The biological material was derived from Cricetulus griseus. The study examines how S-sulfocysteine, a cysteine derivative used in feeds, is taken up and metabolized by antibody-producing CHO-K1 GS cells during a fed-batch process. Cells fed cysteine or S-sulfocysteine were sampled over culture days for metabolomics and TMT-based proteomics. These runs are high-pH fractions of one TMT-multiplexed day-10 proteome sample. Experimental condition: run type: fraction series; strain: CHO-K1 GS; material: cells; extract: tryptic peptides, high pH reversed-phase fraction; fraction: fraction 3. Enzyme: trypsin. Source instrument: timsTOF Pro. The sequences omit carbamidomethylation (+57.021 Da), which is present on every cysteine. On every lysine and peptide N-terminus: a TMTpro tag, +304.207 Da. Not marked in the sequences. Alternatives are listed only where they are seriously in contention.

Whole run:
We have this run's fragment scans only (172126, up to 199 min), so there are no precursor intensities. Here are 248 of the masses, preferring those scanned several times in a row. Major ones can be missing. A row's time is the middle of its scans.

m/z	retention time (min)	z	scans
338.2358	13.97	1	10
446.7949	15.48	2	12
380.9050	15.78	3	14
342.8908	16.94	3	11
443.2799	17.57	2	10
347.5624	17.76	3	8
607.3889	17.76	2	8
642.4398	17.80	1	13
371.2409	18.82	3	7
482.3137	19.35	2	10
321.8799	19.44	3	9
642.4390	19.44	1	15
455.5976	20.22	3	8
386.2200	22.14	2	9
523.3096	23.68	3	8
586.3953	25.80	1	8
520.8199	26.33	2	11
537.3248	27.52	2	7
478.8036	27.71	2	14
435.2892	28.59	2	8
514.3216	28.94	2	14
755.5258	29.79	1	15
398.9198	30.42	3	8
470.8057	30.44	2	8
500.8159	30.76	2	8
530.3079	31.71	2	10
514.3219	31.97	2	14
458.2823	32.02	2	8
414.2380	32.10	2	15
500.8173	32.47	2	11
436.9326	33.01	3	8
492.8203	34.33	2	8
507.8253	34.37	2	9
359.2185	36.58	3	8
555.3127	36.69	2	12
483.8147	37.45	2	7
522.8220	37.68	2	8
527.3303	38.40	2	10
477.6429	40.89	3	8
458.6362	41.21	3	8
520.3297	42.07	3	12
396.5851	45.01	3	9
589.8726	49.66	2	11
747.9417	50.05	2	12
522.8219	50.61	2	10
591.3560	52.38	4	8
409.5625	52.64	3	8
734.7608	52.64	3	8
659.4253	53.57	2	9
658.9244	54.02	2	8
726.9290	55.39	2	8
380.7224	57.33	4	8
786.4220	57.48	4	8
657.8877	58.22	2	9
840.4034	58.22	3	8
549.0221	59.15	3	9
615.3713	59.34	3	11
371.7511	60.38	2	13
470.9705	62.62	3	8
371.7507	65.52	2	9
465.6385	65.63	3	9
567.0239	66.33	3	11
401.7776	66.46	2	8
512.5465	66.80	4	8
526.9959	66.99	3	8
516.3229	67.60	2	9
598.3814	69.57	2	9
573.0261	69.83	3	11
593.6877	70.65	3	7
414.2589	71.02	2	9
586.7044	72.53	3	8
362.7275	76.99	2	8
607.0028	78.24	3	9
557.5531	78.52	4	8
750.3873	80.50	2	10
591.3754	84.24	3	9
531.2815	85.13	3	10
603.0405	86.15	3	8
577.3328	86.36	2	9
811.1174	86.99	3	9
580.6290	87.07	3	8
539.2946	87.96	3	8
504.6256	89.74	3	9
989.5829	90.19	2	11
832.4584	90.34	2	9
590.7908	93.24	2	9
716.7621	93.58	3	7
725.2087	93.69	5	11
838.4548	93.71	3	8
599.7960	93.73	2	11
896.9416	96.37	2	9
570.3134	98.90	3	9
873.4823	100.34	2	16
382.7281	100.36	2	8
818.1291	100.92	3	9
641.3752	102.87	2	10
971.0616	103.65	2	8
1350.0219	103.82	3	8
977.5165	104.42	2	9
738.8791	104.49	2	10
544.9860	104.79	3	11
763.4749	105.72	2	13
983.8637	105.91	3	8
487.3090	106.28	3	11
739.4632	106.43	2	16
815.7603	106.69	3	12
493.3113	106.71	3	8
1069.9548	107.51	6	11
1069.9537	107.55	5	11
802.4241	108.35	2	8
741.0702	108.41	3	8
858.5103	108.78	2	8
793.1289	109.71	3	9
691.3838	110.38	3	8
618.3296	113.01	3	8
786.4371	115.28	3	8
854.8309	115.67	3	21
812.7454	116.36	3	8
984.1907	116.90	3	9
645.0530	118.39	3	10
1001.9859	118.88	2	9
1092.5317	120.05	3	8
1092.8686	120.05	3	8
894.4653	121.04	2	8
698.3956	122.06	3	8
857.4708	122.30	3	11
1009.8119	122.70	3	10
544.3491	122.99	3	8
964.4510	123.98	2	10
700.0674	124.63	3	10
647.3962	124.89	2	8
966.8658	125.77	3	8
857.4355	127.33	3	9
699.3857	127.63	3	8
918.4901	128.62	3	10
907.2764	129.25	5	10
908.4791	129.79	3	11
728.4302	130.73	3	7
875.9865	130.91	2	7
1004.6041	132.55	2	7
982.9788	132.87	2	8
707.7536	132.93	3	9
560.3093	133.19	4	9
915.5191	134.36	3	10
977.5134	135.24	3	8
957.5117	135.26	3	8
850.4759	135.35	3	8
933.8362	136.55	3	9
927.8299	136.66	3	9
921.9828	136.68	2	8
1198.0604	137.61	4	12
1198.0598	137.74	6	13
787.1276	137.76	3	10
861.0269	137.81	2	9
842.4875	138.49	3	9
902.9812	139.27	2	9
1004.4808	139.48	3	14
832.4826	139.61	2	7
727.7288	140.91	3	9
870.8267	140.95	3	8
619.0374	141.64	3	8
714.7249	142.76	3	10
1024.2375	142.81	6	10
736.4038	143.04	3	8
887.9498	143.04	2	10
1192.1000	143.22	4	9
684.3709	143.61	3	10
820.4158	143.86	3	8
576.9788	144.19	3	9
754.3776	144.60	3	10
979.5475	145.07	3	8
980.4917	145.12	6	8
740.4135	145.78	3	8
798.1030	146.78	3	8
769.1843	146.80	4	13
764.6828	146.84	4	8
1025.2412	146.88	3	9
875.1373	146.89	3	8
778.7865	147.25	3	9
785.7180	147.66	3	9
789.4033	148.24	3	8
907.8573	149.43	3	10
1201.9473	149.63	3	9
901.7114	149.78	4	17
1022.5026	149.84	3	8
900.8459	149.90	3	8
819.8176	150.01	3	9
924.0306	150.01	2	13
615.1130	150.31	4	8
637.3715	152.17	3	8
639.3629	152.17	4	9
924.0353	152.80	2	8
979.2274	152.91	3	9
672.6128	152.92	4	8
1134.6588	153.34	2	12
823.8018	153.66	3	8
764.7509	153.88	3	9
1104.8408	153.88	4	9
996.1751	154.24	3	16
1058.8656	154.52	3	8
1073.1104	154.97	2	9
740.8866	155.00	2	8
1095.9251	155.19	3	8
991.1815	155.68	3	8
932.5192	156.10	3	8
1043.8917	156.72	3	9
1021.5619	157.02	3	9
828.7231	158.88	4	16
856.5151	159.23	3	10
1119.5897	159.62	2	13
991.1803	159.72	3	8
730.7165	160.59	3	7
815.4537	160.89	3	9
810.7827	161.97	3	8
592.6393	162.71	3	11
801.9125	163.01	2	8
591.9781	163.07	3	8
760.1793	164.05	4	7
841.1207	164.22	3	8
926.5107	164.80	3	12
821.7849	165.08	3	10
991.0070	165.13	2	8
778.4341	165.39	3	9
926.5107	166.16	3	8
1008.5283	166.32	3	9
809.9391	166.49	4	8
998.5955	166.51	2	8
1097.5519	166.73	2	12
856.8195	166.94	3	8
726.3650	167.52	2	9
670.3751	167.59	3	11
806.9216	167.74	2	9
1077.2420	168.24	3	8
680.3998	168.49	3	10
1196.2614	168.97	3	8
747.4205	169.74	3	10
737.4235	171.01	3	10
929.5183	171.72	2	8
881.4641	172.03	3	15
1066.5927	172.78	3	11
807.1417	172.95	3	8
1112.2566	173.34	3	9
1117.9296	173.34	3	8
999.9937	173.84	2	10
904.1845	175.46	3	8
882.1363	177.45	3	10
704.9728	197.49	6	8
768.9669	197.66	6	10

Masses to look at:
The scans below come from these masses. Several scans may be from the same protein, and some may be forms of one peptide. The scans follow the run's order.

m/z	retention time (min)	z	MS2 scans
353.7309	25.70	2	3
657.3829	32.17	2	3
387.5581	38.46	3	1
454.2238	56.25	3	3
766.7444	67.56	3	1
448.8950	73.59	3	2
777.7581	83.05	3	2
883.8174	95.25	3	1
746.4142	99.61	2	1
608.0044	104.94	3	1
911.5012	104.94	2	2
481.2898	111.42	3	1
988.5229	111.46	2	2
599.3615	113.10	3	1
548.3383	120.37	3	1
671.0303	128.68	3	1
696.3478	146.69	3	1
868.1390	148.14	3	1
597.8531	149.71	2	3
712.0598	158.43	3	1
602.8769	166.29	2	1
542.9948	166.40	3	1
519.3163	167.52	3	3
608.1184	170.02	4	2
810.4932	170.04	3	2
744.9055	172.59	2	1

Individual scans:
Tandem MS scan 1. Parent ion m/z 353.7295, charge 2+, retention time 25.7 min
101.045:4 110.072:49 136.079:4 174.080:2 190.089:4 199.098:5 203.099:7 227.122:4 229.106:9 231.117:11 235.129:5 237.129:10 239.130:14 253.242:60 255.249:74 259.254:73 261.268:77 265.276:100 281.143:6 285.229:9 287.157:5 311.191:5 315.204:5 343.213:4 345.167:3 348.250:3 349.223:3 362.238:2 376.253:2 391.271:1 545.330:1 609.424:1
Assignments: none
Proposed peptide: no confident match

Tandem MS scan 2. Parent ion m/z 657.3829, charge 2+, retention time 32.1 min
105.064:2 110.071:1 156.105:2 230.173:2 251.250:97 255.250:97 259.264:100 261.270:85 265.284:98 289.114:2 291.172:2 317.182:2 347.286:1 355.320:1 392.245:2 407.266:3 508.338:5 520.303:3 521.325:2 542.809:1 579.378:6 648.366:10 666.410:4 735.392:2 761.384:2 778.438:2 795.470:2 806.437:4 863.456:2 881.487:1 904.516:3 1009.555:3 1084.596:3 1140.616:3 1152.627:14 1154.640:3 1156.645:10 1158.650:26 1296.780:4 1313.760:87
Assignments:
* 508.338 = y2 +GK
* 579.378 = y3 +A
* 666.410 = y4 +S
* 392.245 = b1 +S
* 520.303 = b2 +Q
* 648.366 = b3 +Q
* 735.392 = b4 +S
* 806.437 = b5 +A
* 863.456 = b6 +G
* 904.516 = y6-18
* 778.438 = a5
* 1313.760 = precursor
Proposed peptide: SQQSAGK (confidence 90%)
From: H/ACA ribonucleoprotein complex subunit DKC1 (H671_xg20198, A0A061HVP3)

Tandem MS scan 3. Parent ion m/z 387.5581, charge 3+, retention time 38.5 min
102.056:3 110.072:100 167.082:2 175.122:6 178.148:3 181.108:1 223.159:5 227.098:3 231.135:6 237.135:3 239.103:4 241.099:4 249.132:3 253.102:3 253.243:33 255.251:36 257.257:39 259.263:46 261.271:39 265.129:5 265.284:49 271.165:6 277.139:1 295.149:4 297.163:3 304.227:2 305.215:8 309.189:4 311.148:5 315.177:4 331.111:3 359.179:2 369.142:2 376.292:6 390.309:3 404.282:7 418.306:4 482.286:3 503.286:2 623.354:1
Assignments: none
Proposed peptide: unidentified

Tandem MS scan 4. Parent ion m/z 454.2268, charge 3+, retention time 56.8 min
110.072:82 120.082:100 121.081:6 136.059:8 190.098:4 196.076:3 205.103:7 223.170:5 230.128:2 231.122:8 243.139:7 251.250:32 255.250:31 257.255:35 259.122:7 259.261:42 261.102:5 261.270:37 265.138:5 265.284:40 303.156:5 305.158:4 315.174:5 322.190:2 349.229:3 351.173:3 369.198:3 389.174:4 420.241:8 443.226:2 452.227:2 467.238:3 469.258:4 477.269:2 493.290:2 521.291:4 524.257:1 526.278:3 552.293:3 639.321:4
Assignments:
* 322.190 = y2 +FR
* 469.258 = y3 +F
* 420.241 = b1 +D
* 521.291 = b2 +T
* 305.158 = y2-17
* 452.227 = y3-17
* 552.293 = y4-64
* 639.321 = y5-64
* 493.290 = a2
* 110.072 = H immonium
* 120.082 = F immonium
Proposed peptide: DTHSM[Oxidation]FFR (confidence 90%)
From: Dolichyl-diphosphooligosaccharide--protein glycosyltransferase 48 kDa subunit (Ddost, G3H9T1)

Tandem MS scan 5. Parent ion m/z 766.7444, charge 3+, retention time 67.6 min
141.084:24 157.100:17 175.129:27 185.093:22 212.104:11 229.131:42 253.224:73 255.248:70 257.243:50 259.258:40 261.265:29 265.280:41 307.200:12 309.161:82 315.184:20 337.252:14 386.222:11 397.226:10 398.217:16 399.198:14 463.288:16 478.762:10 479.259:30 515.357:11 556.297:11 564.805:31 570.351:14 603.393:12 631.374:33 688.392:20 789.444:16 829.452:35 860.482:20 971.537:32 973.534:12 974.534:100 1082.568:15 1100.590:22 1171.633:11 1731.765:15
Assignments:
* 829.452 = y9
* 971.537 = y11 +AA
* 463.288 = b2 +AS
* 631.374 = b4 +PA
* 688.392 = b5 +G
* 789.444 = b6 +T
* 860.482 = b7 +A
* 974.534 = b9 +GG
* 229.131 = y2-17
* 1082.568 = y13-17
* 212.104 = internal GGP
Proposed peptide: ASPAGTAGGPGAGAAATGTGPVAAR (confidence 90%)
From: Transcription initiation factor TFIID subunit 10 (A0A8C2MDI4)

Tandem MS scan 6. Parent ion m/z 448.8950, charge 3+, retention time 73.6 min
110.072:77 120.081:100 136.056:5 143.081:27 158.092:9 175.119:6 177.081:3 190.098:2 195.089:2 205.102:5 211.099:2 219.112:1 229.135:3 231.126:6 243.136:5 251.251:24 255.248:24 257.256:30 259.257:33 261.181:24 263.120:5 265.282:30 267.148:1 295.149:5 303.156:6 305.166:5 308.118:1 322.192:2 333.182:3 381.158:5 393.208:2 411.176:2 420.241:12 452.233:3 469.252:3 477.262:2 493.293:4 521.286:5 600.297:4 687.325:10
Against scan 4, this peptide measures about 16.00 Da lighter. The peaks in common include scan 4's b1, b2, y2 and y3.
Assignments:
* 175.119 = y1 +R
* 322.192 = y2 +F
* 469.252 = y3 +F
* 600.297 = y4 +M
* 687.325 = y5 +S
* 420.241 = b1 +D
* 521.286 = b2 +T
* 158.092 = y1-17
* 305.166 = y2-17
* 452.233 = y3-17
* 493.293 = a2
* 110.072 = H immonium
* 120.081 = F immonium
Proposed peptide: DTHSMFFR (confidence 99%)
From: Dolichyl-diphosphooligosaccharide--protein glycosyltransferase 48 kDa subunit (Ddost, G3H9T1)

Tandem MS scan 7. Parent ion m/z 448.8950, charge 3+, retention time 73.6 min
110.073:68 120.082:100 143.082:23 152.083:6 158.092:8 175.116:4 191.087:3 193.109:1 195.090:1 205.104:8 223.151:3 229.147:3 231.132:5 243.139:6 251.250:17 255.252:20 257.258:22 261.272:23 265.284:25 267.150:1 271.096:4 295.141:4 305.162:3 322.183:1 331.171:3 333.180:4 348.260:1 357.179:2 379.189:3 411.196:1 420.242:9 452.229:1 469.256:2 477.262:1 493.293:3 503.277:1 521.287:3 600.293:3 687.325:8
Same precursor as scan 6 and at about the same time. Shared peaks include scan 6's b1, b2, y1, y2, y3, y4 and y5.
Assignments:
* 175.116 = y1 +R
* 322.183 = y2 +F
* 469.256 = y3 +F
* 600.293 = y4 +M
* 687.325 = y5 +S
* 420.242 = b1 +D
* 521.287 = b2 +T
* 158.092 = y1-17
* 305.162 = y2-17
* 452.229 = y3-17
* 503.277 = b2-18
* 493.293 = a2
* 267.150 = internal FF-28
* 295.141 = internal FF
* 110.073 = H immonium
* 120.082 = F immonium
Proposed peptide: DTHSMFFR (confidence 99%)
From: Dolichyl-diphosphooligosaccharide--protein glycosyltransferase 48 kDa subunit (Ddost, G3H9T1)

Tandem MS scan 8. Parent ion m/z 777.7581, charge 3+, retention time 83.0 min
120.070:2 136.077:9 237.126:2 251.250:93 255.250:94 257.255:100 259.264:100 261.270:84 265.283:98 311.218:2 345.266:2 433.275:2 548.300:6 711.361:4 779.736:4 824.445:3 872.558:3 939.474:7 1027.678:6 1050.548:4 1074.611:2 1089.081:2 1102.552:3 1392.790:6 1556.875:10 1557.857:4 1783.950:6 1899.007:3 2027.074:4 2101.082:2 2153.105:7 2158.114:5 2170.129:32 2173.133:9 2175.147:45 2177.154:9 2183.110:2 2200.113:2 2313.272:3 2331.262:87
Assignments:
* 1027.678 = y4
* 1392.790 = y7 +YSD
* 1783.950 = y10 +YID
* 1899.007 = y11 +D
* 433.275 = b1 +Q
* 548.300 = b2 +D
* 711.361 = b3 +Y
* 824.445 = b4 +I
* 939.474 = b5 +D
* 1102.552 = b6 +Y
* 2331.262 = precursor
* 136.077 = Y immonium
Proposed peptide: QDYIDYSDSGKK (confidence 90%)
From: H/ACA ribonucleoprotein complex subunit DKC1 (H671_xg20198, A0A061HVP3)

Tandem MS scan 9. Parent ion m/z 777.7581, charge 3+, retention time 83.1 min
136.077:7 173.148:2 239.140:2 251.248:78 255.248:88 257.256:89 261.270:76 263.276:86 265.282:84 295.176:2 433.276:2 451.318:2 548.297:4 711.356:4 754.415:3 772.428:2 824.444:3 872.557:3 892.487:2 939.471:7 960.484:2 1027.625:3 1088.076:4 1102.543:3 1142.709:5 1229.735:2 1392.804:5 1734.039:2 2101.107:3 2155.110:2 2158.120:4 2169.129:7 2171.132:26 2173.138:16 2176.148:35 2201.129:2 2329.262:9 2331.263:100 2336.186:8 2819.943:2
Same precursor as scan 8 and at about the same time. The peaks in common include scan 8's b1, b2, b3, b4, b5, b6 and y7.
Assignments:
* 451.318 = y1 +K
* 1142.709 = y5
* 1229.735 = y6 +S
* 1392.804 = y7 +Y
* 754.415 = y8(2+) +D
* 892.487 = y10(2+) +YI
* 433.276 = b1 +Q
* 548.297 = b2 +D
* 711.356 = b3 +Y
* 824.444 = b4 +I
* 939.471 = b5 +D
* 1102.543 = b6 +Y
* 2331.263 = precursor
* 136.077 = Y immonium
Proposed peptide: QDYIDYSDSGKK (confidence 90%)
From: H/ACA ribonucleoprotein complex subunit DKC1 (H671_xg20198, A0A061HVP3)

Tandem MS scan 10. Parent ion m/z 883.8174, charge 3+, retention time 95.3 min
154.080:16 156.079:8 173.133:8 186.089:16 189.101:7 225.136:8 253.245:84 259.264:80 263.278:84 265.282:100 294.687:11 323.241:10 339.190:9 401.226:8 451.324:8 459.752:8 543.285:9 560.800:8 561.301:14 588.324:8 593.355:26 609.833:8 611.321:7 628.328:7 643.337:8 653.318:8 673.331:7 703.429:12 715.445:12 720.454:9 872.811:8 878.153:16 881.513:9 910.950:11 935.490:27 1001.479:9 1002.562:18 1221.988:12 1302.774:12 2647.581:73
Assignments:
* 451.324 = y1 +K
* 1002.562 = y7
* 878.153 = precursor-17(3+)
Proposed peptide: SLSQGSANATVLDVAQTGGHK (confidence 60%)
From: Rap guanine nucleotide exchange factor 2 (Rapgef2, A0A9J7H7N0), if the peptide is right

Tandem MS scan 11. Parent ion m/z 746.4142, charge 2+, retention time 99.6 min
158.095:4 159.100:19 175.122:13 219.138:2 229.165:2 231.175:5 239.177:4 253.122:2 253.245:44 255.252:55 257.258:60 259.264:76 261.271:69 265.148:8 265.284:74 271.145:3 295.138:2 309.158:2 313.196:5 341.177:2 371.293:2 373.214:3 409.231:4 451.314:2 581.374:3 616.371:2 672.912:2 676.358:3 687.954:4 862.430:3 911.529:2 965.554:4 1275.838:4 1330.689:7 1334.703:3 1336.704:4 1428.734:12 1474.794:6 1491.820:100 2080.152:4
Assignments:
* 175.122 = y1 +R
* 676.358 = b3 +ENQ
* 862.430 = b4 +W
* 158.095 = y1-17
* 1491.820 = precursor
Proposed peptide: ENQWLGVSVR (confidence 90%)
From: Integrin alpha-7 (Itga7, A0A9J7KDW4)

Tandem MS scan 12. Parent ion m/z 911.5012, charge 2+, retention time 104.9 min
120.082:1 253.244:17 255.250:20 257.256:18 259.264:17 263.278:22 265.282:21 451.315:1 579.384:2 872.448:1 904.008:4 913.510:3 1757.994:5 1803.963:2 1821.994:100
Assignments:
* 451.315 = y1 +K
* 579.384 = y2 +Q
* 872.448 = b5
* 1821.994 = precursor
* 120.082 = F immonium
Proposed peptide: SDAFFNSAVQK (confidence 90%)
From: Dolichyl-diphosphooligosaccharide--protein glycosyltransferase 48 kDa subunit (Ddost, G3H9T1)

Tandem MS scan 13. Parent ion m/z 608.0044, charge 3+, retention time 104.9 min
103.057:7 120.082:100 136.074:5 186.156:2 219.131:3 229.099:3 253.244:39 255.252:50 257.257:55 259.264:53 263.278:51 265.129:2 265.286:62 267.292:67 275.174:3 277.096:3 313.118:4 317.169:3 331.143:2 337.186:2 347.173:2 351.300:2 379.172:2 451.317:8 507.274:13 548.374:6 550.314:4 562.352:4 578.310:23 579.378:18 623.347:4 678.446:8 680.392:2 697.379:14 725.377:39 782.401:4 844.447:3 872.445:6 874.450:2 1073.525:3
Same neutral mass as scan 12, in a different charge state and at about the same time. Shared peaks include that scan's b5, y1 and y2.
Assignments:
* 451.317 = y1 +K
* 579.378 = y2 +Q
* 678.446 = y3 +V
* 507.274 = b2 +SD
* 578.310 = b3 +A
* 725.377 = b4 +F
* 872.445 = b5 +F
* 1073.525 = b7 +NS
* 562.352 = y2-17
* 550.314 = a3
* 697.379 = a4
* 844.447 = a5
* 120.082 = F immonium
Proposed peptide: SDAFFNSAVQK (confidence 99%)
From: Dolichyl-diphosphooligosaccharide--protein glycosyltransferase 48 kDa subunit (Ddost, G3H9T1)

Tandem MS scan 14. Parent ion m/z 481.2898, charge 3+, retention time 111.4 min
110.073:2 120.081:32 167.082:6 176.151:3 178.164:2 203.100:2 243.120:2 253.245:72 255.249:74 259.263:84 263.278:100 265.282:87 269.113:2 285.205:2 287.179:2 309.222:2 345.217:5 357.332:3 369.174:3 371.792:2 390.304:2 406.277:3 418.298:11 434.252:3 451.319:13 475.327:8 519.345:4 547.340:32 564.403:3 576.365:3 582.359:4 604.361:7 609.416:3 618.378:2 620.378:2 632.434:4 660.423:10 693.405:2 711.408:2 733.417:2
Assignments:
* 451.319 = y1 +K
* 582.359 = y2 +M
* 711.408 = y3 +E
* 418.298 = b1 +L
* 547.340 = b2 +E
* 660.423 = b3 +L
* 390.304 = a1
* 519.345 = a2
* 632.434 = a3
Proposed peptide: LELAEMK (confidence 90%)
From: c-Myc-binding protein isoform X2 (Mycbp, A0A9J7FE67)

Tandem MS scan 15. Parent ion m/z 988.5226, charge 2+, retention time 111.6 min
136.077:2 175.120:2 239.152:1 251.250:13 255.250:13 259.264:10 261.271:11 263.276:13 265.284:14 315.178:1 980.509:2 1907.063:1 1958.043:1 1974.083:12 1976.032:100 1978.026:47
Assignments:
* 175.120 = y1 +R
* 1976.032 = precursor
* 136.077 = Y immonium
Proposed peptide: YSQTGNYELAVALSR (confidence 60%)
From: Dolichyl-diphosphooligosaccharide--protein glycosyltransferase 48 kDa subunit (Ddost, G3H9T1), if the peptide is right

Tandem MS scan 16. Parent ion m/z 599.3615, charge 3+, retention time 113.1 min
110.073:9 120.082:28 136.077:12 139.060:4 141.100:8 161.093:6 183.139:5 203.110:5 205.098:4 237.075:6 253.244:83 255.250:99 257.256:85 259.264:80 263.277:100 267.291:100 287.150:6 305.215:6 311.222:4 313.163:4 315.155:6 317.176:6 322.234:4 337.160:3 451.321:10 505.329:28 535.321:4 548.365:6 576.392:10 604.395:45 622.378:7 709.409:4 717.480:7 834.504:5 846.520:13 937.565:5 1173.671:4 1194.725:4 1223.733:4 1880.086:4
Assignments:
* 451.321 = y1 +K
* 622.378 = y3 +NG
* 709.409 = y4 +S
* 505.329 = b2 +SI
* 604.395 = b3 +V
* 717.480 = b4 +I
* 846.520 = b5 +E
* 576.392 = a3
* 305.215 = cleaved tag
Proposed peptide: SIVIEQLSNGK (confidence 90%)
From: Dolichyl-diphosphooligosaccharide--protein glycosyltransferase 48 kDa subunit (Ddost, G3H9T1)

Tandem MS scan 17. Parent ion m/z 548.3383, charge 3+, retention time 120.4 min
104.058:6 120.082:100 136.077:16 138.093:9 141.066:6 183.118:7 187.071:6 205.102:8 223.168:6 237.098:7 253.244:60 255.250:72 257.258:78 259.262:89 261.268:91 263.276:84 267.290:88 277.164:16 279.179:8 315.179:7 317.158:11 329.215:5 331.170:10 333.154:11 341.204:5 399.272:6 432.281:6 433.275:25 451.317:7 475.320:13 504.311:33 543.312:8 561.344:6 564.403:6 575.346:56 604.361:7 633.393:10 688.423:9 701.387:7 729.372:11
Assignments:
* 451.317 = y1 +K
* 564.403 = y2 +I
* 475.320 = b2 +AV
* 633.393 = b4 +SA
* 120.082 = F immonium
Proposed peptide: AVSAAFVEIK (confidence 90%)
From: Cytoplasmic polyadenylation element-binding protein 1 (Cpeb1, A0A9J7FMH8)

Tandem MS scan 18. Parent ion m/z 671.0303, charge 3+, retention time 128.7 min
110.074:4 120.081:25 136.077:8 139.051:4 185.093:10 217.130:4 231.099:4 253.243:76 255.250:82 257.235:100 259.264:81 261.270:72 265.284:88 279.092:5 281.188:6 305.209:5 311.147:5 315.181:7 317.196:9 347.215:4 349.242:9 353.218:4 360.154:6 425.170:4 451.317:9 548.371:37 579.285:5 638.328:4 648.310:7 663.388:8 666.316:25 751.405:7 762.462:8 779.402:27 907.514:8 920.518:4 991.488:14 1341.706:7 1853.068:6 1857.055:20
Assignments:
* 451.317 = y1 +K
* 548.371 = y2 +P
* 663.388 = y3 +D
* 907.514 = y5 +PF
* 579.285 = b2 +CN
* 666.316 = b3 +S
* 779.402 = b4 +L
* 991.488 = b6 +PD
* 648.310 = b3-18
* 638.328 = a3
* 751.405 = a4
* 360.154 = internal PFD
* 120.081 = F immonium
Proposed peptide: CNSLPDIPFDPK (confidence 99%)
From: RNA polymerase II-associated factor 1 homolog (I79_010774, G3HJD2)

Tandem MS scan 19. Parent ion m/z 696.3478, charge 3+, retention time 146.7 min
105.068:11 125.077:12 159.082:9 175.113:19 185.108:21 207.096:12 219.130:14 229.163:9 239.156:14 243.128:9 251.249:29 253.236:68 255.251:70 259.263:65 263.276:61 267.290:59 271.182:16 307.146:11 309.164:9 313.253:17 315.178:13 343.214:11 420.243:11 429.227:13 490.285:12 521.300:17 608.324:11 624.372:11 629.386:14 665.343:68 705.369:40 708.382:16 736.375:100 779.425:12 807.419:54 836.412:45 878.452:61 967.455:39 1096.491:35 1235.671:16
Assignments:
* 490.285 = y4
* 705.369 = y6 +SQ
* 836.412 = y7 +M
* 967.455 = y8 +M
* 1096.491 = y9 +E
* 420.243 = b1 +D
* 608.324 = b3 +TS
* 665.343 = b4 +G
* 736.375 = b5 +A
* 807.419 = b6 +A
* 878.452 = b7 +A
* 708.382 = a5
* 779.425 = a6
Proposed peptide: DTSGAAALEMMSQAMIR (confidence 99%)
From: RNA polymerase II-associated factor 1 homolog (I79_010774, G3HJD2)

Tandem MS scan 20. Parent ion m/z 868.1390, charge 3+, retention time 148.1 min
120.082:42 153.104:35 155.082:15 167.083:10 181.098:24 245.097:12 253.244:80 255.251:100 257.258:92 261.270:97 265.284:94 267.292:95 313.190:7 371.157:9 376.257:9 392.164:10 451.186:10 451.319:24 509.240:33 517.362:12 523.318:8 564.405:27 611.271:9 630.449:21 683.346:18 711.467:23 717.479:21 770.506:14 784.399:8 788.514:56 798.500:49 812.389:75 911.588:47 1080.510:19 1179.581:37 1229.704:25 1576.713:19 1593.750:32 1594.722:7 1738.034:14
Assignments: none
Proposed peptide: unknown
Some peaks fit a peptide that may have been co-isolated: AFCEPGNVENNGVLSFIK, 3+, precursor 868.46. Ions: y1 451.319, b2 523.318, y2 564.405, b3 683.346, y4 798.500, b4 812.389, y5 911.588, b7 1080.510, b8 1179.581

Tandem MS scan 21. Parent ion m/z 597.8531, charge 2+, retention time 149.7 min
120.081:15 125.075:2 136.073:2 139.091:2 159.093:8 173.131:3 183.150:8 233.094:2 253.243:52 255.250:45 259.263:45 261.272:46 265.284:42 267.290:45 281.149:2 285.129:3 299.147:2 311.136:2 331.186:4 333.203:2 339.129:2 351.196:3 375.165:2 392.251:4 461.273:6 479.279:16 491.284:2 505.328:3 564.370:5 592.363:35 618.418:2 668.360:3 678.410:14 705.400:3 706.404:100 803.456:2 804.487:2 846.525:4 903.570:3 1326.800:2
Assignments:
* 392.251 = b1 +S
* 479.279 = b2 +S
* 592.363 = b3 +L
* 706.404 = b4 +N
* 803.456 = b5 +P
* 461.273 = b2-18
* 564.370 = a3
* 678.410 = a4
* 120.081 = F immonium
Proposed peptide: SSLNPILF (confidence 90%)
From: Dolichyl-diphosphooligosaccharide--protein glycosyltransferase 48 kDa subunit (Ddost, G3H9T1)

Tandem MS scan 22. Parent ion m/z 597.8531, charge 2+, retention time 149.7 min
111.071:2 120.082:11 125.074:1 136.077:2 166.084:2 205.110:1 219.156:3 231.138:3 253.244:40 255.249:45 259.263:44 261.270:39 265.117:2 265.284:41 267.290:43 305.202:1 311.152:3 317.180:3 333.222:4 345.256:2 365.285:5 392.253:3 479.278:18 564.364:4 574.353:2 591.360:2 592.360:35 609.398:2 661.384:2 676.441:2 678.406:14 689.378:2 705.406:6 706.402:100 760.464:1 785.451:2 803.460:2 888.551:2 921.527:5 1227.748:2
The same precursor as scan 21 and at about the same time. Recurring here: that scan's b1, b2, b3, b4 and b5.
Assignments:
* 166.084 = y1 +F
* 392.253 = b1 +S
* 479.278 = b2 +S
* 592.360 = b3 +L
* 706.402 = b4 +N
* 803.460 = b5 +P
* 574.353 = b3-18
* 689.378 = b4-17
* 785.451 = b5-18
* 564.364 = a3
* 678.406 = a4
* 120.082 = F immonium
Proposed peptide: SSLNPILF (confidence 98%)
From: Dolichyl-diphosphooligosaccharide--protein glycosyltransferase 48 kDa subunit (Ddost, G3H9T1)

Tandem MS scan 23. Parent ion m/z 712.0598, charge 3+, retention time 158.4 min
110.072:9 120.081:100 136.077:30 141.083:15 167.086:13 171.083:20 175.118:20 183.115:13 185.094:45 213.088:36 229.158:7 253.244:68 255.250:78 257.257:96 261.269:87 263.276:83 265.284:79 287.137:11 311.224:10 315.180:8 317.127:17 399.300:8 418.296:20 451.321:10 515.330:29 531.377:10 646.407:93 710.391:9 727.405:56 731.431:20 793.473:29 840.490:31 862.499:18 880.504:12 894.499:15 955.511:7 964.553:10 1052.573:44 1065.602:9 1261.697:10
Assignments:
* 175.118 = y1 +R
* 515.330 = y4 +QVL
* 727.405 = y6 +PD
* 840.490 = y7 +L
* 955.511 = y8 +D
* 1052.573 = y9 +P
* 418.296 = b1 +I
* 531.377 = b2 +L
* 646.407 = b3 +D
* 793.473 = b4 +F
* 880.504 = b5 +S
* 862.499 = b5-18
* 120.081 = F immonium
Proposed peptide: ILDFSTTPDLPDQVLR (confidence 99%)
From: Rap guanine nucleotide exchange factor 2 (Rapgef2, A0A9J7H7N0)

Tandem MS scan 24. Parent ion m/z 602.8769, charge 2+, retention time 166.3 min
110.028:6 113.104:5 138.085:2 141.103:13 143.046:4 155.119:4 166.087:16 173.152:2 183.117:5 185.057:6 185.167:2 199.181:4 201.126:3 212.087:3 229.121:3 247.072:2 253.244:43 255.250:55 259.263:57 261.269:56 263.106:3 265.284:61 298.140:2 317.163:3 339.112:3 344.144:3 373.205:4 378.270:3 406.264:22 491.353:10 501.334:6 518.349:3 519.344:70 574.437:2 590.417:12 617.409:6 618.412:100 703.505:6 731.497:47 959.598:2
Assignments:
* 406.264 = b1 +T
* 519.344 = b2 +L
* 618.412 = b3 +V
* 731.497 = b4 +L
* 959.598 = b6 +LD
* 229.121 = y2-17
* 344.144 = y3-17
* 501.334 = b2-18
* 378.270 = a1
* 491.353 = a2
* 590.417 = a3
* 703.505 = a4
Proposed peptide: TLVLLDNL (confidence 90%)
From: Dolichyl-diphosphooligosaccharide--protein glycosyltransferase 48 kDa subunit (Ddost, G3H9T1)

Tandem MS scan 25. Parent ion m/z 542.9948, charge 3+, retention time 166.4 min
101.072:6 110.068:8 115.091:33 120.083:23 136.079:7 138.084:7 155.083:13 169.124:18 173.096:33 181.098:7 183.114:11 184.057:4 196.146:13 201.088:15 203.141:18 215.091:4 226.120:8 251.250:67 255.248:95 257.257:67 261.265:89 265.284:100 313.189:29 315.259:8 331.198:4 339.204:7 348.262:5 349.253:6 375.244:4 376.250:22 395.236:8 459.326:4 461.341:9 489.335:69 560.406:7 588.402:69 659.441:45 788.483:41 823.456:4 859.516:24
Assignments:
* 203.141 = y2 +LA
* 331.198 = y3 +Q
* 376.250 = b1 +A
* 489.335 = b2 +L
* 588.402 = b3 +V
* 659.441 = b4 +A
* 788.483 = b5 +E
* 859.516 = b6 +A
* 313.189 = y3-18
* 348.262 = a1
* 461.341 = a2
* 560.406 = a3
* 339.204 = internal PQL
* 101.072 = Q immonium
Proposed peptide: ALVAEALQVPQLA (confidence 99%)
From: H/ACA ribonucleoprotein complex subunit DKC1 (H671_xg20198, A0A061HVP3)

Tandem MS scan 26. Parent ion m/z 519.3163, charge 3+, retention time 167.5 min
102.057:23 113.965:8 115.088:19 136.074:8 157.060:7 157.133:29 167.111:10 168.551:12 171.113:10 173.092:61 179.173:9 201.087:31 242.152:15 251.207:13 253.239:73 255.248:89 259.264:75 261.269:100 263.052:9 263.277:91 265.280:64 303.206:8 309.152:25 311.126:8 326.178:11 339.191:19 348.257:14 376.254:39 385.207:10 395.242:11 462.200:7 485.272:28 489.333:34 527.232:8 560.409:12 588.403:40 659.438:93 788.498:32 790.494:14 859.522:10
Against scan 25, the neutral mass is about 71.04 Da lighter. Shared peaks include scan 25's b1, b2, b3, b4, b5 and b6.
Assignments:
* 376.254 = b1 +A
* 489.333 = b2 +L
* 588.403 = b3 +V
* 659.438 = b4 +A
* 788.498 = b5 +E
* 859.522 = b6 +A
* 242.152 = y2-18
* 348.257 = a1
* 560.409 = a3
* 385.207 = internal AEAL
Proposed peptide: ALVAEALQVPQL (confidence 98%)
From: H/ACA ribonucleoprotein complex subunit DKC1 (H671_xg20198, A0A061HVP3)

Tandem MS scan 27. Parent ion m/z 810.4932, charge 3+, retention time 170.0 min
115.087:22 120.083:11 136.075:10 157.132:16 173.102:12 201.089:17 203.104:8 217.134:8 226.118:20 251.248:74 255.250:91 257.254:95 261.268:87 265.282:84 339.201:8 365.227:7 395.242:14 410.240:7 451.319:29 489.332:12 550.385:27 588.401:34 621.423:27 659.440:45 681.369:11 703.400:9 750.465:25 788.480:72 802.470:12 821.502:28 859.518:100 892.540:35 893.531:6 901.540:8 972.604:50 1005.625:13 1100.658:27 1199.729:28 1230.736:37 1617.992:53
Relative to scan 25, the neutral mass is about 802.50 Da heavier. The peaks in common include that scan's b2, b3, b4, b5 and b6. Moved by the same mass: scan 25's y2 to 1005.625 (y7 here).
Assignments:
* 451.319 = y1 +K
* 550.385 = y2 +V
* 621.423 = y3 +A
* 750.465 = y4 +E
* 821.502 = y5 +A
* 892.540 = y6 +A
* 1005.625 = y7 +L
* 1230.736 = y9 +PQ
* 489.332 = b2 +AL
* 588.401 = b3 +V
* 659.440 = b4 +A
* 788.480 = b5 +E
* 859.518 = b6 +A
* 972.604 = b7 +L
* 1100.658 = b8 +Q
* 1199.729 = b9 +V
* 226.118 = internal PQ
* 339.201 = internal PQL
* 410.240 = internal PQLA
Proposed peptide: ALVAEALQVPQLAAEAVK (confidence 99%)
From: H/ACA ribonucleoprotein complex subunit DKC1 (H671_xg20198, A0A061HVP3)

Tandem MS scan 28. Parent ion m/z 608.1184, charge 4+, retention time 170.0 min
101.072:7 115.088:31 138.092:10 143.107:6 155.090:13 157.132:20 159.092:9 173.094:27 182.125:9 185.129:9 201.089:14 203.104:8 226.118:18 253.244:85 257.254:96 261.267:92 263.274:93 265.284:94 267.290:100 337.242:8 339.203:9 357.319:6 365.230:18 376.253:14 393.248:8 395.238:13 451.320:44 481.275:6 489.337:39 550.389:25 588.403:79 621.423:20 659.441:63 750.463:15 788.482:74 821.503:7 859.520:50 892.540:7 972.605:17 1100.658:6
The same neutral mass as scan 27, at another charge and at about the same time. Shared peaks include scan 27's b7, b8, y1, y2, y3, y4, y5 and y6.
Assignments:
* 451.320 = y1 +K
* 550.389 = y2 +V
* 621.423 = y3 +A
* 750.463 = y4 +E
* 821.503 = y5 +A
* 892.540 = y6 +A
* 376.253 = b1 +A
* 489.337 = b2 +L
* 588.403 = b3 +V
* 659.441 = b4 +A
* 788.482 = b5 +E
* 859.520 = b6 +A
* 972.605 = b7 +L
* 1100.658 = b8 +Q
* 339.203 = internal PQL
* 481.275 = internal PQLAA
* 101.072 = Q immonium
Proposed peptide: ALVAEALQVPQLAAEAVK (confidence 99%)
From: H/ACA ribonucleoprotein complex subunit DKC1 (H671_xg20198, A0A061HVP3)

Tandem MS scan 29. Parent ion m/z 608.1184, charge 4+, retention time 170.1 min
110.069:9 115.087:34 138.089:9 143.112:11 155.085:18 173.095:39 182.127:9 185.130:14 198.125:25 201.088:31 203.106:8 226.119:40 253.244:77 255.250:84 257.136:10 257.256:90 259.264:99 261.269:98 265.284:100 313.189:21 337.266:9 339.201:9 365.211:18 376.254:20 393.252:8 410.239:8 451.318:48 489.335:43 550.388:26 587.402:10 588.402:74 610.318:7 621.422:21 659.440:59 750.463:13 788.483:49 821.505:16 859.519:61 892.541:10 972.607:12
The same precursor as scan 28 and at about the same time. The peaks in common include that scan's b6, b7, y1, y2, y3, y4, y5 and y6.
Assignments:
* 451.318 = y1 +K
* 550.388 = y2 +V
* 621.422 = y3 +A
* 750.463 = y4 +E
* 821.505 = y5 +A
* 892.541 = y6 +A
* 376.254 = b1 +A
* 489.335 = b2 +L
* 588.402 = b3 +V
* 659.440 = b4 +A
* 788.483 = b5 +E
* 859.519 = b6 +A
* 972.607 = b7 +L
* 313.189 = internal ALQ
* 339.201 = internal PQL
* 410.239 = internal PQLA
* 610.318 = internal PQLAAE
Proposed peptide: ALVAEALQVPQLAAEAVK (confidence 99%)
From: H/ACA ribonucleoprotein complex subunit DKC1 (H671_xg20198, A0A061HVP3)

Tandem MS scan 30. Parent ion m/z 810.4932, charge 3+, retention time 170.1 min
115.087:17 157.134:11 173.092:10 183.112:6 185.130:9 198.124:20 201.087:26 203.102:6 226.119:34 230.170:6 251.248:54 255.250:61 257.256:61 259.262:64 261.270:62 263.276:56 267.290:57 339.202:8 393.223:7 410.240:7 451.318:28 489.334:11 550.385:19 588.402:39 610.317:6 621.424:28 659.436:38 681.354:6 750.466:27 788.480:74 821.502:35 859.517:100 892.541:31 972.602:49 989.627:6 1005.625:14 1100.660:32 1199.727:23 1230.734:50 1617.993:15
Same precursor as scan 27 and at about the same time. The peaks in common include scan 27's y1, y2, y3, y4, y5, y6, y7 and y9.
Assignments:
* 451.318 = y1 +K
* 550.385 = y2 +V
* 621.424 = y3 +A
* 750.466 = y4 +E
* 821.502 = y5 +A
* 892.541 = y6 +A
* 1005.625 = y7 +L
* 1230.734 = y9 +PQ
* 489.334 = b2 +AL
* 588.402 = b3 +V
* 659.436 = b4 +A
* 788.480 = b5 +E
* 859.517 = b6 +A
* 972.602 = b7 +L
* 1100.660 = b8 +Q
* 1199.727 = b9 +V
* 173.092 = internal AE-28
* 198.124 = internal PQ-28
* 201.087 = internal AE
* 226.119 = internal PQ
* 339.202 = internal PQL
* 410.240 = internal PQLA
* 610.317 = internal PQLAAE
Proposed peptide: ALVAEALQVPQLAAEAVK (confidence 99%)
From: H/ACA ribonucleoprotein complex subunit DKC1 (H671_xg20198, A0A061HVP3)

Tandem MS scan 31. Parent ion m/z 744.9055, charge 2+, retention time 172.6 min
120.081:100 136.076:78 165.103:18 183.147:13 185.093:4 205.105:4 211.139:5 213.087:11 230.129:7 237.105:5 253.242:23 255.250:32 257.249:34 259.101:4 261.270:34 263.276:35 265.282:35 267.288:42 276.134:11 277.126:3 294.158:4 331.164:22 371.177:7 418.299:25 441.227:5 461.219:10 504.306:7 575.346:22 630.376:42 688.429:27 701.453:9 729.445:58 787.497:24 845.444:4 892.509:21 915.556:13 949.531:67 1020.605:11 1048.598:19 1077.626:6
Assignments:
* 418.299 = b1 +L
* 630.376 = b3 +PD
* 729.445 = b4 +V
* 892.509 = b5 +Y
* 949.531 = b6 +G
* 1048.598 = b7 +V
* 276.134 = y2-18
* 701.453 = a4
* 1020.605 = a7
* 185.093 = internal PD-28
* 213.087 = internal PD
* 120.081 = F immonium
* 136.076 = Y immonium
Proposed peptide: LPDVYGVFQF (confidence 99%)
From: Dolichyl-diphosphooligosaccharide--protein glycosyltransferase 48 kDa subunit (Ddost, G3H9T1)

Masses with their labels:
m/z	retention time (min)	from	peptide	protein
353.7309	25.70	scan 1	not assigned	-
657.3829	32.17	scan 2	SQQSAGK	H/ACA ribonucleoprotein complex subunit DKC1 (A0A061HVP3)
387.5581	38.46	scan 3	not assigned	-
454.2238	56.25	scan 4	DTHSM[Oxidation]FFR	Ddost
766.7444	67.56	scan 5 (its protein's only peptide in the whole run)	ASPAGTAGGPGAGAAATGTGPVAAR	Transcription initiation factor TFIID subunit 10 (A0A8C2MDI4) (rests on one peptide)
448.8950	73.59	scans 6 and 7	DTHSMFFR	Ddost
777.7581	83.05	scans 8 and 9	QDYIDYSDSGKK	H/ACA ribonucleoprotein complex subunit DKC1 (A0A061HVP3)
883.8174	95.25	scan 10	SLSQGSANATVLDVAQTGGHK (uncertain)	Rapgef2, if the peptide is right
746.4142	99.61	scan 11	ENQWLGVSVR	Itga7
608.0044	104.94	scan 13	SDAFFNSAVQK	Ddost
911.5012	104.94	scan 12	SDAFFNSAVQK	Ddost
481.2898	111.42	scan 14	LELAEMK	Mycbp
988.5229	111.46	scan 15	YSQTGNYELAVALSR (uncertain)	Ddost, if the peptide is right
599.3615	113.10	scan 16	SIVIEQLSNGK	Ddost
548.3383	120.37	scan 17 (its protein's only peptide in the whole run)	AVSAAFVEIK	Cpeb1 (rests on one peptide)
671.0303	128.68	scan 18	CNSLPDIPFDPK	RNA polymerase II-associated factor 1 homolog (G3HJD2)
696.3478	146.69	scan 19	DTSGAAALEMMSQAMIR	RNA polymerase II-associated factor 1 homolog (G3HJD2)
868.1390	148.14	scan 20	not assigned	-
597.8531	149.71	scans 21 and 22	SSLNPILF	Ddost
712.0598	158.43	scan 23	ILDFSTTPDLPDQVLR	Rapgef2
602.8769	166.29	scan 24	TLVLLDNL	Ddost
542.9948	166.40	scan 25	ALVAEALQVPQLA	H/ACA ribonucleoprotein complex subunit DKC1 (A0A061HVP3)
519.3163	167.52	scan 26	ALVAEALQVPQL	H/ACA ribonucleoprotein complex subunit DKC1 (A0A061HVP3)
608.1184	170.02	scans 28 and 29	ALVAEALQVPQLAAEAVK	H/ACA ribonucleoprotein complex subunit DKC1 (A0A061HVP3)
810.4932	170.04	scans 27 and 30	ALVAEALQVPQLAAEAVK	H/ACA ribonucleoprotein complex subunit DKC1 (A0A061HVP3)
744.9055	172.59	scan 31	LPDVYGVFQF	Ddost

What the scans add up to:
- Scans 2, 8, 9, 25, 26, 27, 28, 29 and 30: 5 peptides of H/ACA ribonucleoprotein complex subunit DKC1 (H671_xg20198, A0A061HVP3). These scans cover residues 155-161 and 424-453 of its 523 residues.
- Scans 4, 6, 7, 12, 13, 16, 21, 22, 24 and 31: 6 peptides of Dolichyl-diphosphooligosaccharide--protein glycosyltransferase 48 kDa subunit (Ddost, G3H9T1). These scans cover residues 32-39, 43-50, 175-182, 250-260, 319-329 and 366-375 of its 441 residues. Scan 15 may belong here too.
- Scans 18 and 19: 2 peptides of RNA polymerase II-associated factor 1 homolog (I79_010774, G3HJD2). These scans cover residues 40-51 and 235-251 of its 537 residues.